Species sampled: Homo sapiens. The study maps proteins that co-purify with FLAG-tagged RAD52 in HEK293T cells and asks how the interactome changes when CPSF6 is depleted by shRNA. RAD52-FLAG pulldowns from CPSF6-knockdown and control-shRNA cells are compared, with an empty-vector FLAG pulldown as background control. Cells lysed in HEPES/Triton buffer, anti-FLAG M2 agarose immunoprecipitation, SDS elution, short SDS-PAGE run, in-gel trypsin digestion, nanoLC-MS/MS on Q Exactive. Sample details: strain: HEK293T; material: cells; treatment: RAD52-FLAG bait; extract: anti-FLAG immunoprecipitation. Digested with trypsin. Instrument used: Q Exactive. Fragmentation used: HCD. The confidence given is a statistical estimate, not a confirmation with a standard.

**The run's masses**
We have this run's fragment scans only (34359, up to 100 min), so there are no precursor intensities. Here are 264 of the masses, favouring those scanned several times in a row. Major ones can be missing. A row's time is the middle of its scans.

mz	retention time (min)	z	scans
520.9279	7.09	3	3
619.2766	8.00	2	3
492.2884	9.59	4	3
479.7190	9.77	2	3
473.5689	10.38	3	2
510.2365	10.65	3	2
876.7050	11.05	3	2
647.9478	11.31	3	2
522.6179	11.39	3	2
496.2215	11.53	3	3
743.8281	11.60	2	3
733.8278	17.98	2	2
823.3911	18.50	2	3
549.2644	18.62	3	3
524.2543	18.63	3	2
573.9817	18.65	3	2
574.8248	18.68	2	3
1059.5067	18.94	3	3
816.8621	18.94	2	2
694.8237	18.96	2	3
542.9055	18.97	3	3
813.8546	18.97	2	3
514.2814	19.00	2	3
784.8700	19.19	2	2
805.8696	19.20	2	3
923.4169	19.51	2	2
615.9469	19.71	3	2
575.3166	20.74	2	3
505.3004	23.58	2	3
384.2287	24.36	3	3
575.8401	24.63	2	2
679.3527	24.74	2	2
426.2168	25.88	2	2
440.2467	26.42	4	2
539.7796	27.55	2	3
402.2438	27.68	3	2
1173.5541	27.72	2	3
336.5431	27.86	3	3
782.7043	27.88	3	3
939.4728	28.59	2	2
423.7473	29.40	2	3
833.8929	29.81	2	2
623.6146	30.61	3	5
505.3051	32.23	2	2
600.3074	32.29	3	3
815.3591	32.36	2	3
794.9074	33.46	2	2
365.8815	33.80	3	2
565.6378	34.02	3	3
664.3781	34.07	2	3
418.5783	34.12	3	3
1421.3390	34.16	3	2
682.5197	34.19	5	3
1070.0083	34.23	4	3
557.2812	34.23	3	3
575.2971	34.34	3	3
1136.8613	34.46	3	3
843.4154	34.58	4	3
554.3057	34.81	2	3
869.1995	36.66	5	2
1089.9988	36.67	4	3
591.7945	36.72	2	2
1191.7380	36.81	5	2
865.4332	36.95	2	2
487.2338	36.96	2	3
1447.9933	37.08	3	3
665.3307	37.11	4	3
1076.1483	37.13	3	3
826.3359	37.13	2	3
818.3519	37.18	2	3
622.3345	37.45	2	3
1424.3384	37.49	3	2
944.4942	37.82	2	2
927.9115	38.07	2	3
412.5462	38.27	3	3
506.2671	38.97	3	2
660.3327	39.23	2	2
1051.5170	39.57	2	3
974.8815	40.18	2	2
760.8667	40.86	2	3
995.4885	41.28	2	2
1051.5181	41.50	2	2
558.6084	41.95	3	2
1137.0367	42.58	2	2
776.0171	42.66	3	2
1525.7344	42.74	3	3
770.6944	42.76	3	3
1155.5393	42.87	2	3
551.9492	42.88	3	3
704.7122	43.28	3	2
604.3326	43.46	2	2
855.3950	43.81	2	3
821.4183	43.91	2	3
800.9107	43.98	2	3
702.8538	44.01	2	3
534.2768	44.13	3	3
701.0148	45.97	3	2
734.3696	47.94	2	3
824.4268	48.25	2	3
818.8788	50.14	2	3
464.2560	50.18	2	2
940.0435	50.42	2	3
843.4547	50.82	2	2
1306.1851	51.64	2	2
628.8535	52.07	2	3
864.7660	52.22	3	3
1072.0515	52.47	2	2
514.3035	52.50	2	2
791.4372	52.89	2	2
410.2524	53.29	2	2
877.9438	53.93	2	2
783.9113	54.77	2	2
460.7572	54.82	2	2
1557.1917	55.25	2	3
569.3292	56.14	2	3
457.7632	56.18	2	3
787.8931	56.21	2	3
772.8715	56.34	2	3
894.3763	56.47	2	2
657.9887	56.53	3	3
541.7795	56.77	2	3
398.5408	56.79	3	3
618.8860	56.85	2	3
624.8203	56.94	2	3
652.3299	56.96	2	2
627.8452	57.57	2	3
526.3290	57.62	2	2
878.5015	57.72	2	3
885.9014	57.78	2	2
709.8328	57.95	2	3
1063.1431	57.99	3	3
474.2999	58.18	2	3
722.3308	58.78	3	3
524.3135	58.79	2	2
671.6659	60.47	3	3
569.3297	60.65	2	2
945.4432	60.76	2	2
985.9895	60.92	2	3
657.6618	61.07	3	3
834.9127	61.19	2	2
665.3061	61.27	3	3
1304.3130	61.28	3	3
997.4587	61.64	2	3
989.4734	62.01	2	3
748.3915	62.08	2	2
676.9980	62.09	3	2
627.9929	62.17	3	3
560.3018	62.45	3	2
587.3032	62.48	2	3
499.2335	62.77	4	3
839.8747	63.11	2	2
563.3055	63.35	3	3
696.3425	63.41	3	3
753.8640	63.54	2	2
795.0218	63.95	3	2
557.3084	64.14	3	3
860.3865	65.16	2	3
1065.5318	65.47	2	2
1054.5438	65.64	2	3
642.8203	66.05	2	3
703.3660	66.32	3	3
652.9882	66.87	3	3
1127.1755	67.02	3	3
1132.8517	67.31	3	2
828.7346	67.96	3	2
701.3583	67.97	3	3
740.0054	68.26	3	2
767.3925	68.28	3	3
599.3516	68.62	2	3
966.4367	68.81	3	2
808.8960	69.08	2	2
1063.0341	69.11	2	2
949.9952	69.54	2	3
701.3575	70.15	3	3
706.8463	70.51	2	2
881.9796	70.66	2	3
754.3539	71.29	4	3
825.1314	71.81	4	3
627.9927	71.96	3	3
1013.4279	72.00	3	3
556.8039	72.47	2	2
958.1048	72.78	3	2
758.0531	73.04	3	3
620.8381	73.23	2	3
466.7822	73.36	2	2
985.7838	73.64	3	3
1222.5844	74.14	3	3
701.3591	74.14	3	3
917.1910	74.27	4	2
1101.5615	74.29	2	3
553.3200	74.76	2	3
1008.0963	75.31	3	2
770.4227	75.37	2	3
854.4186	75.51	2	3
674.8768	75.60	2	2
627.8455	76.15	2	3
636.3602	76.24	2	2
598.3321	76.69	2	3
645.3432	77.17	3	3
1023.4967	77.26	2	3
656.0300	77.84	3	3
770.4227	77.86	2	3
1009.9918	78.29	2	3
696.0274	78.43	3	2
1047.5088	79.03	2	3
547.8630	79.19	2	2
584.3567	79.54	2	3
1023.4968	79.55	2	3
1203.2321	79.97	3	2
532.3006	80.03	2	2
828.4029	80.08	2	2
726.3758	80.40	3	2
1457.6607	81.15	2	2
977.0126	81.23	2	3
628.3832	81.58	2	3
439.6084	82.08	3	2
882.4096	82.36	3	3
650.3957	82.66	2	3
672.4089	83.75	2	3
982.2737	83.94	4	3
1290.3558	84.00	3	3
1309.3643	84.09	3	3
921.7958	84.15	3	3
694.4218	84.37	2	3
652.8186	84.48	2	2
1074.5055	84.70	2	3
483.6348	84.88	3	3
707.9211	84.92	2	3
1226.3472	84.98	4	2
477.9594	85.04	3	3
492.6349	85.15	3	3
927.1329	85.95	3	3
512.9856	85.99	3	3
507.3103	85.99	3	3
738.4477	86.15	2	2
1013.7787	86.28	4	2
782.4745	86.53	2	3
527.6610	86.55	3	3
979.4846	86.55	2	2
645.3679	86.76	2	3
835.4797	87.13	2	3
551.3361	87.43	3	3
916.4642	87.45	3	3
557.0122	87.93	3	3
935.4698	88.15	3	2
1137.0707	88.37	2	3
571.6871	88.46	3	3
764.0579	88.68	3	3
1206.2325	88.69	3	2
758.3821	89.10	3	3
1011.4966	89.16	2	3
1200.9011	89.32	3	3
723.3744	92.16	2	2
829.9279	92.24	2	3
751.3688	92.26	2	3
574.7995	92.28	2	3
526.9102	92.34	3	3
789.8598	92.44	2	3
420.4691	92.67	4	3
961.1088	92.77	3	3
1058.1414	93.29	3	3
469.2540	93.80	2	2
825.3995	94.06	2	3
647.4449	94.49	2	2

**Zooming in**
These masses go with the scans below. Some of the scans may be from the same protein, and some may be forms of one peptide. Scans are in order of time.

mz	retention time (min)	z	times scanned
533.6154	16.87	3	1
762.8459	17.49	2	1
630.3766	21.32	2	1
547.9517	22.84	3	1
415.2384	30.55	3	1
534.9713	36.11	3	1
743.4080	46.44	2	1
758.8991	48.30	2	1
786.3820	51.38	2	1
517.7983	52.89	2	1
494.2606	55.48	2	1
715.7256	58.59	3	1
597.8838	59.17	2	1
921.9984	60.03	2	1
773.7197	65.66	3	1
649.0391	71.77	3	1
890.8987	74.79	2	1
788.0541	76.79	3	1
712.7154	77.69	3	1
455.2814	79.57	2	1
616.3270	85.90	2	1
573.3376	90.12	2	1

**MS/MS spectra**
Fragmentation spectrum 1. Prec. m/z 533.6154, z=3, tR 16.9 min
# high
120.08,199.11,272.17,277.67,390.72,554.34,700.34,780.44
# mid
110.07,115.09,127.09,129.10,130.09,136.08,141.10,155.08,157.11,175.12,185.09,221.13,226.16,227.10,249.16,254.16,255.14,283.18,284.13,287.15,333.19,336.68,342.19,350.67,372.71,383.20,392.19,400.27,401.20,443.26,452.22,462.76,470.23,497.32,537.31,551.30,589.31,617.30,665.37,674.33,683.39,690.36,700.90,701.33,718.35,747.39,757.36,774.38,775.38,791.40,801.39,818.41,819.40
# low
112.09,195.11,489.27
Top candidate: RPESFTTPEGPKPR
Est. probability: 0.99
Other possibilities: none
From: Histone RNA hairpin-binding protein (SLBP, Q14493)
Peaks accounted for: 112.09 Imm-R-NH3 | 120.08 Imm-F | 127.09 internal GP-CO | 155.08 internal GP | 157.11 y1-H2O | 175.12 y1 | 199.11 internal TP | 226.16 internal PK | 227.10 internal PE | 249.16 y4(2+) | 254.16 b2 | 255.14 y2-NH3 | 272.17 y2 | 277.67 y5(2+) | 283.18 internal GPK | 284.13 internal PEG | 333.19 y6-H2O(2+) | 342.19 y6(2+) | 350.67 b6-H2O(2+) | 383.20 b3 | 390.72 y7(2+) | 400.27 y3 | 401.20 b7-H2O(2+) | 452.22 b4-H2O | 470.23 b4 | 497.32 y4 | 537.31 y5-NH3 | 554.34 y5 | 589.31 a5 | 617.30 b5 | 665.37 y6-H2O | 683.39 y6 | 690.36 a6 | 700.34 b6-H2O | 701.33 b6-NH3 | 718.35 b6 | 780.44 y7 | 791.40 a7 | 801.39 b7-H2O | 819.40 b7

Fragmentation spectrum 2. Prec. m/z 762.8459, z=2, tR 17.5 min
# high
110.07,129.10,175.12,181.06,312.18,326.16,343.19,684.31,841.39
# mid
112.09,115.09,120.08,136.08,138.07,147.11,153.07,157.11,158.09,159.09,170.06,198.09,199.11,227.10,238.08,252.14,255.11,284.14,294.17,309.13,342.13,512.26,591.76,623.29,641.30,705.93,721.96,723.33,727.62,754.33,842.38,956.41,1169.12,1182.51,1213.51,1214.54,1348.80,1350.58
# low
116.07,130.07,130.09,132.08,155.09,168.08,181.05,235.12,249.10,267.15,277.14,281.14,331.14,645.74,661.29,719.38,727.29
Top candidate: WRPEDAEEAEHR
Est. probability: 0.99
Other possibilities: none
From: Histone RNA hairpin-binding protein (SLBP, Q14493)
Peaks accounted for: 110.07 Imm-H | 112.09 Imm-R-NH3 | 157.11 y1-H2O | 158.09 y1-NH3 | 159.09 Imm-W | 175.12 y1 | 199.11 internal PE-CO | 227.10 internal PE | 294.17 y2-H2O | 312.18 y2 | 326.16 b2-NH3 | 342.13 internal PED | 343.19 b2 | 512.26 y4 | 591.76 y10(2+) | 623.29 y5-H2O | 641.30 y5 | 661.29 y11-NH3(2+) | 684.31 b5 | 754.33 parent-NH3(2+) | 841.39 y7 | 956.41 y8 | 1182.51 y10 | 1213.51 b10 | 1350.58 b11

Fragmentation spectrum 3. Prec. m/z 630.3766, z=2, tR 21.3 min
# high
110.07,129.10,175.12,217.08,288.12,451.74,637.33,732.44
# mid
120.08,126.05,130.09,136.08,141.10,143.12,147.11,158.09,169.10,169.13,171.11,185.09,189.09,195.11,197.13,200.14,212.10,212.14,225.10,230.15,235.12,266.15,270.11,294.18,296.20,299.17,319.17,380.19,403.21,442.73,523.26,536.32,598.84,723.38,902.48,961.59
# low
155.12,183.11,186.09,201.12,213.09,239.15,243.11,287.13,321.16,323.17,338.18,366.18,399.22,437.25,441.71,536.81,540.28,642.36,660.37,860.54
Top candidate: IGQTKPVVVYR
Est. probability: 0.99
Other possibilities: none
From: Lymphoid-specific helicase (HELLS, Q9NRZ9)
Peaks accounted for: 136.08 Imm-Y | 143.12 a2 | 158.09 y1-NH3 | 171.11 b2 | 175.12 y1 | 287.13 internal GQT | 296.20 internal PVV | 299.17 b3 | 321.16 y2-NH3 | 338.18 y2 | 437.25 y3 | 536.32 y4 | 536.81 y9-NH3(2+) | 732.44 y6 | 860.54 y7 | 961.59 y8

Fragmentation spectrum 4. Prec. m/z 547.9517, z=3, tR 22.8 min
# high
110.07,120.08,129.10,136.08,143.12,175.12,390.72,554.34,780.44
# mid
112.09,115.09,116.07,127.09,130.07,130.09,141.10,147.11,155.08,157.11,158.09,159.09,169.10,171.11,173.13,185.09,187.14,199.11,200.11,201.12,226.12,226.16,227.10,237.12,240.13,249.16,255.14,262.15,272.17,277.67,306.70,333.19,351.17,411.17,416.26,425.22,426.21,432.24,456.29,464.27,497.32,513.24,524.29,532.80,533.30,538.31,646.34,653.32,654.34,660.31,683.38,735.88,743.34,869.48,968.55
Compared with scan 1, the neutral mass is about 43.01 Da heavier. Recurring here: scan 1's y2, y4, y4(2+), y5, y5(2+), y6, y7 and y7(2+). Shifted by that mass: that scan's b3 to 426.21, b4 to 513.24, b5 to 660.31.
Top candidate: [+43.0058]-RPESFTTPEGPKPR
Est. probability: 0.85
Other possibilities: none
From: Histone RNA hairpin-binding protein (SLBP, Q14493)
Peaks accounted for: 112.09 Imm-R-NH3 | 120.08 Imm-F | 157.11 y1-H2O | 158.09 y1-NH3 | 175.12 y1 | 200.11 b1 | 249.16 y4(2+) | 255.14 y2-NH3 | 272.17 y2 | 277.67 y5(2+) | 333.19 y6-H2O(2+) | 390.72 y7(2+) | 426.21 b3 | 432.24 y8-H2O(2+) | 497.32 y4 | 513.24 b4 | 554.34 y5 | 660.31 b5 | 683.38 y6 | 743.34 b6-H2O | 780.44 y7

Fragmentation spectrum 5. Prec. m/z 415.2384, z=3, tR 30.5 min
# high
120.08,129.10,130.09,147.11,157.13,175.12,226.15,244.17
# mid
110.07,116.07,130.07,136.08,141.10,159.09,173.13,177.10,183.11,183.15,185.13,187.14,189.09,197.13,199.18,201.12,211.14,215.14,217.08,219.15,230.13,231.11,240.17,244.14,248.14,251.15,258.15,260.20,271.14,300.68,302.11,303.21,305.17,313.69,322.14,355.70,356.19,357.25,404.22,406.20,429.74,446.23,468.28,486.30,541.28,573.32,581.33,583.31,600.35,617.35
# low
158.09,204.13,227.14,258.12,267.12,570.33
Top candidate: KKWDLSELPK
Est. probability: 0.99
Other possibilities: none
From: Probable ATP-dependent RNA helicase DDX17 (DDX17, Q92841)
Peaks accounted for: 129.10 b2(2+) | 130.09 y1-NH3 | 147.11 y1 | 159.09 Imm-W | 226.15 y2-H2O | 227.14 y2-NH3 | 240.17 b2-NH3 | 244.17 y2 | 271.14 b4-NH3(2+) | 357.25 y3 | 468.28 y4-H2O | 486.30 y4 | 541.28 b4-NH3 | 573.32 y5

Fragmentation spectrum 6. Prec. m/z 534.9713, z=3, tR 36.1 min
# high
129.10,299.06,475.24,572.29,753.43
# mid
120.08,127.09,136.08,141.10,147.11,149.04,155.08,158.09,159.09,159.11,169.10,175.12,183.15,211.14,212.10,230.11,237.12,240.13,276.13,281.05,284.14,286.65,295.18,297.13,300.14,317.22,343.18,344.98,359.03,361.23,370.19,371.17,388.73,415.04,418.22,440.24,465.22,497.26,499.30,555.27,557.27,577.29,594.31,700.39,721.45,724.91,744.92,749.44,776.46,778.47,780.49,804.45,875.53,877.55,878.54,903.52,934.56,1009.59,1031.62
Top candidate: PGPWRPLVKPGGWR
Est. probability: 0.90
Other possibilities: none
Peaks accounted for: 127.09 a2 | 155.08 b2 | 158.09 y1-NH3 | 159.09 Imm-W | 175.12 y1 | 183.15 internal PL-CO | 211.14 internal PL | 212.10 internal PGG | 284.14 internal PW | 286.65 y5(2+) | 418.22 y3 | 440.24 internal PWR | 475.24 y4 | 497.26 internal GPWR | 555.27 y5-NH3 | 572.29 y5 | 577.29 b5-NH3 | 594.31 b5 | 700.39 y6 | 724.91 y12(2+) | 744.92 y13-NH3(2+) | 753.43 y13(2+) | 776.46 a7 | 804.45 b7 | 875.53 a8 | 903.52 b8 | 1009.59 y9 | 1031.62 b9

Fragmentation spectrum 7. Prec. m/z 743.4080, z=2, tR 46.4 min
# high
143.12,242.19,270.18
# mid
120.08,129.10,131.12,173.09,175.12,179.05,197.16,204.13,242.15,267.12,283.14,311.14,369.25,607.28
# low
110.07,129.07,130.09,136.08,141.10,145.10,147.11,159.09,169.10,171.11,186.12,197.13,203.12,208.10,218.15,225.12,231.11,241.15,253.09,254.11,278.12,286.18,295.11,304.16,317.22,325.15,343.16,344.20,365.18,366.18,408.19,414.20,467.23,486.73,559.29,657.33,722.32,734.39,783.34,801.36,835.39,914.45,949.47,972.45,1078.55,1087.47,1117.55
Top candidate: unidentified

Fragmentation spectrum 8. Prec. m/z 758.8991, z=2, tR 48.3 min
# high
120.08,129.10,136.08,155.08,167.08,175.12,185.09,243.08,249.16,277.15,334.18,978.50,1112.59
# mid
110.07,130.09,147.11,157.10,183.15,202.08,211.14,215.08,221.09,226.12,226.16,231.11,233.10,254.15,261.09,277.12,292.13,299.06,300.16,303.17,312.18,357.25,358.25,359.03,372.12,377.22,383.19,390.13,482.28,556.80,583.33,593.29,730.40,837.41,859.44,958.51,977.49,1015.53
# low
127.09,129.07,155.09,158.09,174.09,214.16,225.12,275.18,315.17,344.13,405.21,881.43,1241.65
Top candidate: IYGAPGVEFTGLHR
Est. probability: 0.99
Other possibilities: none
From: Lethal(2) giant larvae protein homolog 1 (LLGL1, Q15334)
Peaks accounted for: 110.07 Imm-H | 120.08 Imm-F | 127.09 internal PG-CO | 129.07 internal GA | 129.10 internal GV-CO | 136.08 Imm-Y | 155.08 internal PG | 157.10 internal GV | 158.09 y1-NH3 | 175.12 y1 | 221.09 internal YG | 226.12 internal GAP | 249.16 a2 | 254.15 internal PGV | 277.15 b2 | 292.13 internal YGA | 312.18 y2 | 334.18 b3 | 377.22 a4 | 383.19 internal PGVE | 405.21 b4 | 482.28 y4 | 556.80 y10(2+) | 583.33 y5 | 730.40 y6 | 859.44 y7 | 958.51 y8 | 1015.53 y9 | 1112.59 y10

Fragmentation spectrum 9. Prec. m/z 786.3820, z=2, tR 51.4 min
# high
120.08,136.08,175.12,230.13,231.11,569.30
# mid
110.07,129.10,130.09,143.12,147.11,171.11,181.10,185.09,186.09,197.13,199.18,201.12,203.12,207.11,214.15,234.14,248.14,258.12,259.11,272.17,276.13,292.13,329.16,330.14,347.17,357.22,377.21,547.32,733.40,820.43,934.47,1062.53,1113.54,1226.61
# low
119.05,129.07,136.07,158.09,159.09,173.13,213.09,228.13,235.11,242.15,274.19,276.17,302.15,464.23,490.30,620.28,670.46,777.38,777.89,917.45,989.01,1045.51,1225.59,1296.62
Top candidate: QFAYQNSWGLTTR
Est. probability: 0.99
Other possibilities: none
From: Bifunctional glutamate/proline--tRNA ligase (EPRS1, P07814)
Peaks accounted for: 120.08 Imm-F | 136.08 Imm-Y | 143.12 internal GL-CO | 158.09 y1-NH3 | 159.09 Imm-W | 171.11 internal GL | 175.12 y1 | 207.11 internal AY-CO | 235.11 internal AY | 248.14 a2 | 258.12 b2-H2O | 259.11 b2-NH3 | 276.13 b2 | 276.17 y2 | 292.13 internal YQ | 329.16 b3-H2O | 330.14 b3-NH3 | 347.17 b3 | 377.21 y3 | 490.30 y4 | 547.32 y5 | 620.28 b5-H2O | 733.40 y6 | 777.38 parent-H2O(2+) | 777.89 parent-H2O(2+) isotope | 820.43 y7 | 917.45 y8-NH3 | 934.47 y8 | 1045.51 y9-NH3 | 1062.53 y9 | 1225.59 y10

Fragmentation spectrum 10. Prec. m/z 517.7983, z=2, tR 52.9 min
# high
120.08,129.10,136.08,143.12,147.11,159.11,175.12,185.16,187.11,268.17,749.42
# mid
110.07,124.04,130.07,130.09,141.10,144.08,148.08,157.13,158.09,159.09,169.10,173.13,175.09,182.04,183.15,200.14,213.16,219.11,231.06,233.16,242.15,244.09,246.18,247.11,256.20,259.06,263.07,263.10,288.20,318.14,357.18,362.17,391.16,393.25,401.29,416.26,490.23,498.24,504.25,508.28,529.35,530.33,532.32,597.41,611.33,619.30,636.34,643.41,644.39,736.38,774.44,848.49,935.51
Top candidate: VSVIQDFVK
Est. probability: 0.99
Other possibilities: none
From: CGG triplet repeat-binding protein 1 (CGGBP1, Q9UFW8)
Peaks accounted for: 120.08 Imm-F | 129.10 y1-H2O | 130.09 y1-NH3 | 147.11 y1 | 159.11 a2 | 169.10 b2-H2O | 187.11 b2 | 246.18 y2 | 268.17 b3-H2O | 357.18 internal IQD | 362.17 internal DFV | 391.16 internal QDF | 393.25 y3 | 490.23 internal QDFV | 504.25 internal IQDF | 508.28 y4 | 619.30 y5-NH3 | 636.34 y5 | 749.42 y6 | 848.49 y7

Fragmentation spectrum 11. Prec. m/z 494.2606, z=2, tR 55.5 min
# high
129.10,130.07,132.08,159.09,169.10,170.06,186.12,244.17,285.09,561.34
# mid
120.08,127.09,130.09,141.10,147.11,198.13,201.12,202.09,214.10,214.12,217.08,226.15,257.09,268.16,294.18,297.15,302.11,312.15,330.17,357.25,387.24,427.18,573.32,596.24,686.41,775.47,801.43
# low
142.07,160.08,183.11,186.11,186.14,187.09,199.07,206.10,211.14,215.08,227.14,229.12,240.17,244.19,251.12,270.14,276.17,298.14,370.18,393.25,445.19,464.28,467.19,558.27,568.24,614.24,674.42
Compared with scan 5, the neutral mass is about 256.19 Da lighter. The peaks in common include that scan's y1, y2, y3 and y5.
Top candidate: WDLSELPK
Est. probability: 0.99
Other possibilities: none
From: Probable ATP-dependent RNA helicase DDX17 (DDX17, Q92841)
Peaks accounted for: 129.10 y1-H2O | 130.09 y1-NH3 | 147.11 y1 | 159.09 Imm-W | 226.15 y2-H2O | 227.14 y2-NH3 | 244.17 y2 | 302.11 b2 | 312.15 internal LSE-H2O | 330.17 internal LSE | 357.25 y3 | 445.19 internal DLSE | 573.32 y5 | 686.41 y6 | 801.43 y7
Probable co-eluting peptide: NVTLPAVFK/2 at m/z 494.80, with 214.12 b2 | 294.18 y2 | 393.25 y3 | 464.28 y4 | 561.34 y5 | 674.42 y6 | 775.47 y7

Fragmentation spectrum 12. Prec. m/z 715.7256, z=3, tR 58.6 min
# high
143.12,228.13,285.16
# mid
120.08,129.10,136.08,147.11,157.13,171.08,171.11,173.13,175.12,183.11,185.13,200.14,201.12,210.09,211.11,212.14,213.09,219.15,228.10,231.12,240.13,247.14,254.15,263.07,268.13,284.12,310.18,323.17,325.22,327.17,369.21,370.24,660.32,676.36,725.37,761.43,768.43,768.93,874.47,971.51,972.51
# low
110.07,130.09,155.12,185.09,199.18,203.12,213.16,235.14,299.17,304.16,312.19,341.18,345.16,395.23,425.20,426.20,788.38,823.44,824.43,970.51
Top candidate: [+57.0215]-LGGIPDALPTVAAPRPVC[+57.0215]QR
Est. probability: 0.35
Other possibilities: none
From: Programmed cell death protein 2-like (PDCD2L, Q9BRP1), if the peptide is right
Peaks accounted for: 143.12 a1 | 157.13 internal AL-CO | 171.11 b1 | 173.13 internal TV-CO | 175.12 y1 | 183.11 internal TV-H2O | 185.09 internal PD-CO | 185.13 internal AL | 200.14 a2 | 201.12 internal TV | 213.09 internal PD | 228.13 b2 | 240.13 internal AAP | 284.12 internal PDA | 285.16 b3 | 369.21 internal PTVA | 676.36 y12(2+) | 768.43 y14(2+) | 768.93 y14(2+) isotope | 874.47 y16(2+)

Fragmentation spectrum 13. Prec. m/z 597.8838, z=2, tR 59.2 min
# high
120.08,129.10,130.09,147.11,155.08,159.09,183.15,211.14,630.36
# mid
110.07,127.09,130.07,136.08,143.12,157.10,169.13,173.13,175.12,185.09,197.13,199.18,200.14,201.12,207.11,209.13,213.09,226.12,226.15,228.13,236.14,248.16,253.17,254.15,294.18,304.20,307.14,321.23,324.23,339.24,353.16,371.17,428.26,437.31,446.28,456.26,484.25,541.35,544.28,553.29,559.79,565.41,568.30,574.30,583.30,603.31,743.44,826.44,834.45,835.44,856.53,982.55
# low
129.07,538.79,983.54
Top candidate: KPILLPSWIK
Est. probability: 0.99
Other possibilities: none
From: DNA topoisomerase 2-binding protein 1 (TOPBP1, Q92547)
Peaks accounted for: 129.10 y1-H2O | 130.09 y1-NH3 | 147.11 y1 | 159.09 Imm-W | 209.13 b2-NH3 | 226.15 b2 | 321.23 b3-H2O | 324.23 internal PIL | 339.24 b3 | 353.16 internal PSW-H2O | 371.17 internal PSW | 428.26 y3-H2O | 437.31 internal PILL | 446.28 y3 | 484.25 internal LPSW | 565.41 b5 | 630.36 y5 | 743.44 y6 | 856.53 y7

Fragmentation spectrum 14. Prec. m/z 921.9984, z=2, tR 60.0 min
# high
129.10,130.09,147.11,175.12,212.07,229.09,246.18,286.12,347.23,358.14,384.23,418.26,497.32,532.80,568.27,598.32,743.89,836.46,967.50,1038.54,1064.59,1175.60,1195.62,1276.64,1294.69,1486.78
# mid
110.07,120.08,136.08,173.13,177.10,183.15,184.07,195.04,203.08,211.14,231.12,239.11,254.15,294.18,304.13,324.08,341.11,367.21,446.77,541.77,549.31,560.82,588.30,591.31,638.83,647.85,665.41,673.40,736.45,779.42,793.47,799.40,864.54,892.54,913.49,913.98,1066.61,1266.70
Top candidate: LNRLPAAGVGDMVMATVK
Est. probability: 0.99
Other possibilities: none
From: Large ribosomal subunit protein uL14 (RPL23, P62829)
Peaks accounted for: 129.10 y1-H2O | 130.09 y1-NH3 | 147.11 y1 | 183.15 internal LP-CO | 203.08 internal MA | 211.14 internal LP | 231.12 internal MV | 246.18 y2 | 286.12 internal MAT-H2O | 304.13 internal MAT | 347.23 y3 | 367.21 b3-NH3 | 384.23 b3 | 418.26 y4 | 446.77 b9(2+) | 497.32 b4 | 532.80 b11(2+) | 549.31 y5 | 598.32 b12(2+) | 647.85 b13(2+) | 665.41 b6 | 736.45 b7 | 779.42 y7 | 793.47 b8 | 864.54 a9 | 892.54 b9 | 913.49 parent-NH3(2+) | 1064.59 b11 | 1195.62 b12 | 1266.70 a13 | 1294.69 b13
Probable co-eluting peptide: NNEPLTHAMYNLASLR/2 at m/z 922.46, with 175.12 y1 | 229.09 b2 | 358.14 b3 | 568.27 b5 | 673.40 y6 | 836.46 y7 | 967.50 y8 | 1038.54 y9 | 1175.60 y10 | 1276.64 y11 | 1486.78 y13

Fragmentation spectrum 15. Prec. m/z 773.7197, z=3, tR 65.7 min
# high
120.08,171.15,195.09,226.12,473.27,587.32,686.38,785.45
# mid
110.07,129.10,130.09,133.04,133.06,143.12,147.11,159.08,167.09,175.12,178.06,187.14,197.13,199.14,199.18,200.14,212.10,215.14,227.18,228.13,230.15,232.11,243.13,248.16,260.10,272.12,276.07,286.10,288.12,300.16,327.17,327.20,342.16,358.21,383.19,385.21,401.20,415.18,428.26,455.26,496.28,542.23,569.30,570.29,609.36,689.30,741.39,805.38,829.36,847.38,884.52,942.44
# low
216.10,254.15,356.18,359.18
Top candidate: GHFEAFGTLTDC[+57.0215]VVVVNPQTK
Est. probability: 0.99
Other possibilities: none
From: Heterogeneous nuclear ribonucleoprotein A0 (HNRNPA0, Q13151)
Peaks accounted for: 110.07 Imm-H | 120.08 Imm-F | 129.10 y1-H2O | 130.09 y1-NH3 | 133.04 Imm-C(cam) | 147.11 y1 | 159.08 internal GT | 167.09 a2 | 171.15 internal VV-CO | 187.14 internal TL-CO | 195.09 b2 | 197.13 internal TL-H2O | 199.14 internal VV | 212.10 internal NP | 215.14 internal TL | 226.12 internal PQ | 228.13 y4-H2O(2+) | 230.15 y2-H2O | 232.11 internal C[+57.0215]V-CO | 248.16 y2 | 260.10 internal C[+57.0215]V | 276.07 internal DC[+57.0215] | 327.17 internal PQT | 342.16 b3 | 358.21 y3-H2O | 415.18 b8-H2O(2+) | 455.26 y4-H2O | 473.27 y4 | 542.23 b5 | 569.30 y5-H2O | 570.29 y5-NH3 | 587.32 y5 | 686.38 y6 | 689.30 b6 | 785.45 y7 | 829.36 b8-H2O | 847.38 b8 | 884.52 y8 | 942.44 b9-H2O

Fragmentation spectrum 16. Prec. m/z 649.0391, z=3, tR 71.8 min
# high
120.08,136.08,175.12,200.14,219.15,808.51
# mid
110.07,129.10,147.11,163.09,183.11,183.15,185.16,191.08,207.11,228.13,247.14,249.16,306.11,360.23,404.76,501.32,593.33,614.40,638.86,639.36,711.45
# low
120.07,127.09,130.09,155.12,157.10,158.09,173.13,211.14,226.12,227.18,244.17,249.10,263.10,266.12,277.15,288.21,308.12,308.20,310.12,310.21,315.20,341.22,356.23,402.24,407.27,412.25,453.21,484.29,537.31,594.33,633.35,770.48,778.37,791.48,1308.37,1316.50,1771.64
Top candidate: FVLVGDHQQLPPLVLNR
Est. probability: 0.98
Other possibilities: none
From: DNA replication ATP-dependent helicase/nuclease DNA2 (DNA2, P51530)
Peaks accounted for: 110.07 Imm-H | 120.08 Imm-F | 129.10 internal VG-CO | 157.10 internal VG | 158.09 y1-NH3 | 175.12 y1 | 183.15 internal LP-CO | 200.14 internal LN-CO | 211.14 internal LP | 219.15 a2 | 228.13 internal LN | 247.14 b2 | 266.12 internal HQ | 308.20 internal LPP | 310.12 internal GDH | 356.23 y6(2+) | 360.23 b3 | 402.24 y3 | 404.76 y7(2+) | 407.27 internal PPLV | 484.29 y4-NH3 | 501.32 y4 | 614.40 y5 | 711.45 y6 | 791.48 y7-NH3 | 808.51 y7

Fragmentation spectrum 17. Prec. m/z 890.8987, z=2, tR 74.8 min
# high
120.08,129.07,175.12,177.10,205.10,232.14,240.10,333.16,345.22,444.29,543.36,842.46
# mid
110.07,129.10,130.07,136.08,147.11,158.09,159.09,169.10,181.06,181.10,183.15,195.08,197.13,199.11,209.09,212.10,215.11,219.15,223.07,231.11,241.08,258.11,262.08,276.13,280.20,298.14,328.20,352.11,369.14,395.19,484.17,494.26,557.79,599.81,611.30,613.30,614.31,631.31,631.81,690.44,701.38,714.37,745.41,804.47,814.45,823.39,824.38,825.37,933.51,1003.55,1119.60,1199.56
Top candidate: EQEDC[+57.0215]WENFVVLGR
Est. probability: 0.99
Other possibilities: none
From: Zinc finger CCHC domain-containing protein 3 (ZCCHC3, Q9NUD5)
Peaks accounted for: 120.08 Imm-F | 158.09 y1-NH3 | 159.09 Imm-W | 175.12 y1 | 215.11 y2-NH3 | 232.14 y2 | 240.10 b2-H2O | 241.08 b2-NH3 | 258.11 b2 | 328.20 y3-NH3 | 345.22 y3 | 369.14 b3-H2O | 444.29 y4 | 484.17 b4-H2O | 543.36 y5 | 631.31 y10-H2O(2+) | 631.81 y10-NH3(2+) | 690.44 y6 | 804.47 y7 | 933.51 y8 | 1119.60 y9

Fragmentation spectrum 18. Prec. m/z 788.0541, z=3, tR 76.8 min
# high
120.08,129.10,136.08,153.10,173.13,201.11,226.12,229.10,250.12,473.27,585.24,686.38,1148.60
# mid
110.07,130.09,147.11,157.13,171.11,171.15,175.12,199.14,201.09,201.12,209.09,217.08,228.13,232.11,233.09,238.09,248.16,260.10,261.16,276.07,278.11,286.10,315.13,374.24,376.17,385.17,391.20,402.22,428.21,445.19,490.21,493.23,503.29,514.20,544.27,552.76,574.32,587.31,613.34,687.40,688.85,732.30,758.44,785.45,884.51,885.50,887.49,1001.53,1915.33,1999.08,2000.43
Compared with scan 15, the neutral mass is about 43.00 Da heavier. Shared peaks include that scan's y1, y2, y4, y5, y6, y7 and y8. Shifted by that mass: scan 15's b2 to 238.09, b3 to 385.17, b5 to 585.24.
Top candidate: [+43.0058]-GHFEAFGTLTDC[+57.0215]VVVVNPQTK
Est. probability: 0.85
Other possibilities: none
From: Heterogeneous nuclear ribonucleoprotein A0 (HNRNPA0, Q13151)
Peaks accounted for: 110.07 Imm-H | 120.08 Imm-F | 129.10 y1-H2O | 130.09 y1-NH3 | 147.11 y1 | 228.13 y4-H2O(2+) | 238.09 b2 | 248.16 y2 | 385.17 b3 | 473.27 y4 | 493.23 b9-H2O(2+) | 514.20 b4 | 552.76 b10(2+) | 585.24 b5 | 587.31 y5 | 686.38 y6 | 785.45 y7 | 884.51 y8

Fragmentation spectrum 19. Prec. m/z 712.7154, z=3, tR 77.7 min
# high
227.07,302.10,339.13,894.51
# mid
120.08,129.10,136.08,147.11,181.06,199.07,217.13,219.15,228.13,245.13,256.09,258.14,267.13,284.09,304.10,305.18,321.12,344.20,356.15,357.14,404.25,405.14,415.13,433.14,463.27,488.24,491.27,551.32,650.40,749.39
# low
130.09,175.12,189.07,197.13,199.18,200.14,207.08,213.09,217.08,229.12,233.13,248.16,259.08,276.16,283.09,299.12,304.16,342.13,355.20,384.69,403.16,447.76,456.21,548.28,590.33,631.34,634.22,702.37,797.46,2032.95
Top candidate: INEAVEC[+57.0215]LLSLKAQYKEK
Est. probability: 0.90
Other possibilities: none
From: Bifunctional glutamate/proline--tRNA ligase (EPRS1, P07814)
Peaks accounted for: 129.10 y1-H2O | 130.09 y1-NH3 | 136.08 Imm-Y | 147.11 y1 | 200.14 a2 | 228.13 b2 | 258.14 y2-H2O | 276.16 y2 | 404.25 y3 | 894.51 y7
Probable co-eluting peptide: EDGMVPFVFVGTK/2 at m/z 713.36, with 248.16 y2 | 302.10 b3 | 305.18 y3 | 433.14 b4 | 551.32 y5 | 797.46 y7

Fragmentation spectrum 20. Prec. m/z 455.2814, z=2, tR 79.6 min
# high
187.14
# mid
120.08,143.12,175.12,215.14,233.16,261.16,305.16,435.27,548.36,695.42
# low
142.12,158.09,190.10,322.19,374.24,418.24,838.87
Top candidate: TLFILFR
Est. probability: 0.99
Other possibilities: none
From: Zinc finger CCHC domain-containing protein 3 (ZCCHC3, Q9NUD5)
Peaks accounted for: 120.08 Imm-F | 158.09 y1-NH3 | 175.12 y1 | 187.14 a2 | 215.14 b2 | 233.16 internal LF-CO | 261.16 internal LF | 305.16 y2-NH3 | 322.19 y2 | 374.24 internal LFI | 418.24 y3-NH3 | 435.27 y3 | 548.36 y4 | 695.42 y5

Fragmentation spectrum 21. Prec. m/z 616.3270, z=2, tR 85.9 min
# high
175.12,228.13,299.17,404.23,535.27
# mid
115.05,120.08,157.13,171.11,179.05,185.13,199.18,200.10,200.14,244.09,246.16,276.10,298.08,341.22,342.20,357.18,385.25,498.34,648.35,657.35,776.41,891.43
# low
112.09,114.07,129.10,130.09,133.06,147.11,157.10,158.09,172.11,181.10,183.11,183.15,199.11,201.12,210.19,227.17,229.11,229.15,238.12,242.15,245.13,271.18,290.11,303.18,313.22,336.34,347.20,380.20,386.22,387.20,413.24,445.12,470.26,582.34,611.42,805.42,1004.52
Top candidate: [+43.0058]-ALLDQLMGTAR
Est. probability: 0.85
Other possibilities: none
From: Putative RNA-binding protein Luc7-like 1 (LUC7L, Q9NQ29)
Peaks accounted for: 112.09 Imm-R-NH3 | 115.05 b1 | 158.09 y1-NH3 | 175.12 y1 | 199.18 internal LL-CO | 200.14 a2 | 227.17 internal LL | 228.13 b2 | 242.15 internal QL | 244.09 internal DQ | 246.16 y2 | 313.22 a3 | 341.22 b3 | 342.20 internal LLD | 347.20 y3 | 357.18 internal LDQ | 386.22 y4-H2O | 387.20 y4-NH3 | 404.23 y4 | 470.26 internal LLDQ | 535.27 y5 | 648.35 y6 | 776.41 y7 | 891.43 y8 | 1004.52 y9

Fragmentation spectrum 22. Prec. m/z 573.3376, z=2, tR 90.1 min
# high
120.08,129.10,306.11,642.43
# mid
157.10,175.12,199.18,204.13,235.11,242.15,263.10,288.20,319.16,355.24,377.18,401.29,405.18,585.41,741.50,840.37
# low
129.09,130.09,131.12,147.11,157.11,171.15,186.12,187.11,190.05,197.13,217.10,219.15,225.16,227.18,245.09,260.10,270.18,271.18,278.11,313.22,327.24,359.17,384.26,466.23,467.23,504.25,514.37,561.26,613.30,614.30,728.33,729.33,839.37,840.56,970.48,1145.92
Top candidate: [+43.0058]-DFVVGALILR
Est. probability: 0.85
Other possibilities: none
From: Zinc finger CCHC domain-containing protein 3 (ZCCHC3, Q9NUD5)
Peaks accounted for: 120.08 Imm-F | 129.10 internal VG-CO | 157.10 internal VG | 157.11 y1-H2O | 175.12 y1 | 199.18 internal LI-CO | 227.18 internal LI | 242.15 internal GAL | 271.18 y2-NH3 | 278.11 a2 | 288.20 y2 | 306.11 b2 | 355.24 internal GALI | 377.18 a3 | 384.26 y3-NH3 | 401.29 y3 | 405.18 b3 | 504.25 b4 | 514.37 y4 | 561.26 b5 | 585.41 y5 | 642.43 y6 | 741.50 y7

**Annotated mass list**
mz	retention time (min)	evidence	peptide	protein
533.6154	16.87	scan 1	RPESFTTPEGPKPR	SLBP
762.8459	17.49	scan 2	WRPEDAEEAEHR	SLBP
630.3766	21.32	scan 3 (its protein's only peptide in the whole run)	IGQTKPVVVYR	HELLS (rests on one peptide)
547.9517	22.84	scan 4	[+43.0058]-RPESFTTPEGPKPR	SLBP
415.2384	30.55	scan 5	KKWDLSELPK	DDX17
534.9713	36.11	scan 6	PGPWRPLVKPGGWR	-
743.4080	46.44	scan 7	unknown	-
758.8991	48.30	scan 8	IYGAPGVEFTGLHR	LLGL1
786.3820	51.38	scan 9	QFAYQNSWGLTTR	EPRS1
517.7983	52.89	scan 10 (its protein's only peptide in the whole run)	VSVIQDFVK	CGGBP1 (rests on one peptide)
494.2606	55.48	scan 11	WDLSELPK	DDX17
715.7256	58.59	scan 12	[+57.0215]-LGGIPDALPTVAAPRPVC[+57.0215]QR (only a guess)	PDCD2L, if the peptide is right
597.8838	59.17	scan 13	KPILLPSWIK	TOPBP1
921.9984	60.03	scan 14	LNRLPAAGVGDMVMATVK	RPL23
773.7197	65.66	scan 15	GHFEAFGTLTDC[+57.0215]VVVVNPQTK	HNRNPA0
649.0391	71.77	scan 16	FVLVGDHQQLPPLVLNR	DNA2
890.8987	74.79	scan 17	EQEDC[+57.0215]WENFVVLGR	ZCCHC3
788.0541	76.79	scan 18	[+43.0058]-GHFEAFGTLTDC[+57.0215]VVVVNPQTK	HNRNPA0
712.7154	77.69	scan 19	INEAVEC[+57.0215]LLSLKAQYKEK	EPRS1
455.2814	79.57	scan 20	TLFILFR	ZCCHC3
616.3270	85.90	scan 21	[+43.0058]-ALLDQLMGTAR	LUC7L
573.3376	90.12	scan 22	[+43.0058]-DFVVGALILR	ZCCHC3

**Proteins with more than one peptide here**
- Scans 1, 2 and 4: 2 peptides of Histone RNA hairpin-binding protein (SLBP, Q14493). These scans cover residues 40-51 and 56-69 of its 270 residues.
- Scans 5 and 11: 2 peptides of Probable ATP-dependent RNA helicase DDX17 (DDX17, Q92841). These scans cover residues 120-129 of its 729 residues.
- Scans 9 and 19: 2 peptides of Bifunctional glutamate/proline--tRNA ligase (EPRS1, P07814). These scans cover residues 850-867 and 1266-1278 of its 1512 residues.
- Scans 17, 20 and 22: 3 peptides of Zinc finger CCHC domain-containing protein 3 (ZCCHC3, Q9NUD5). These scans cover residues 182-191, 234-247 and 254-260 of its 403 residues.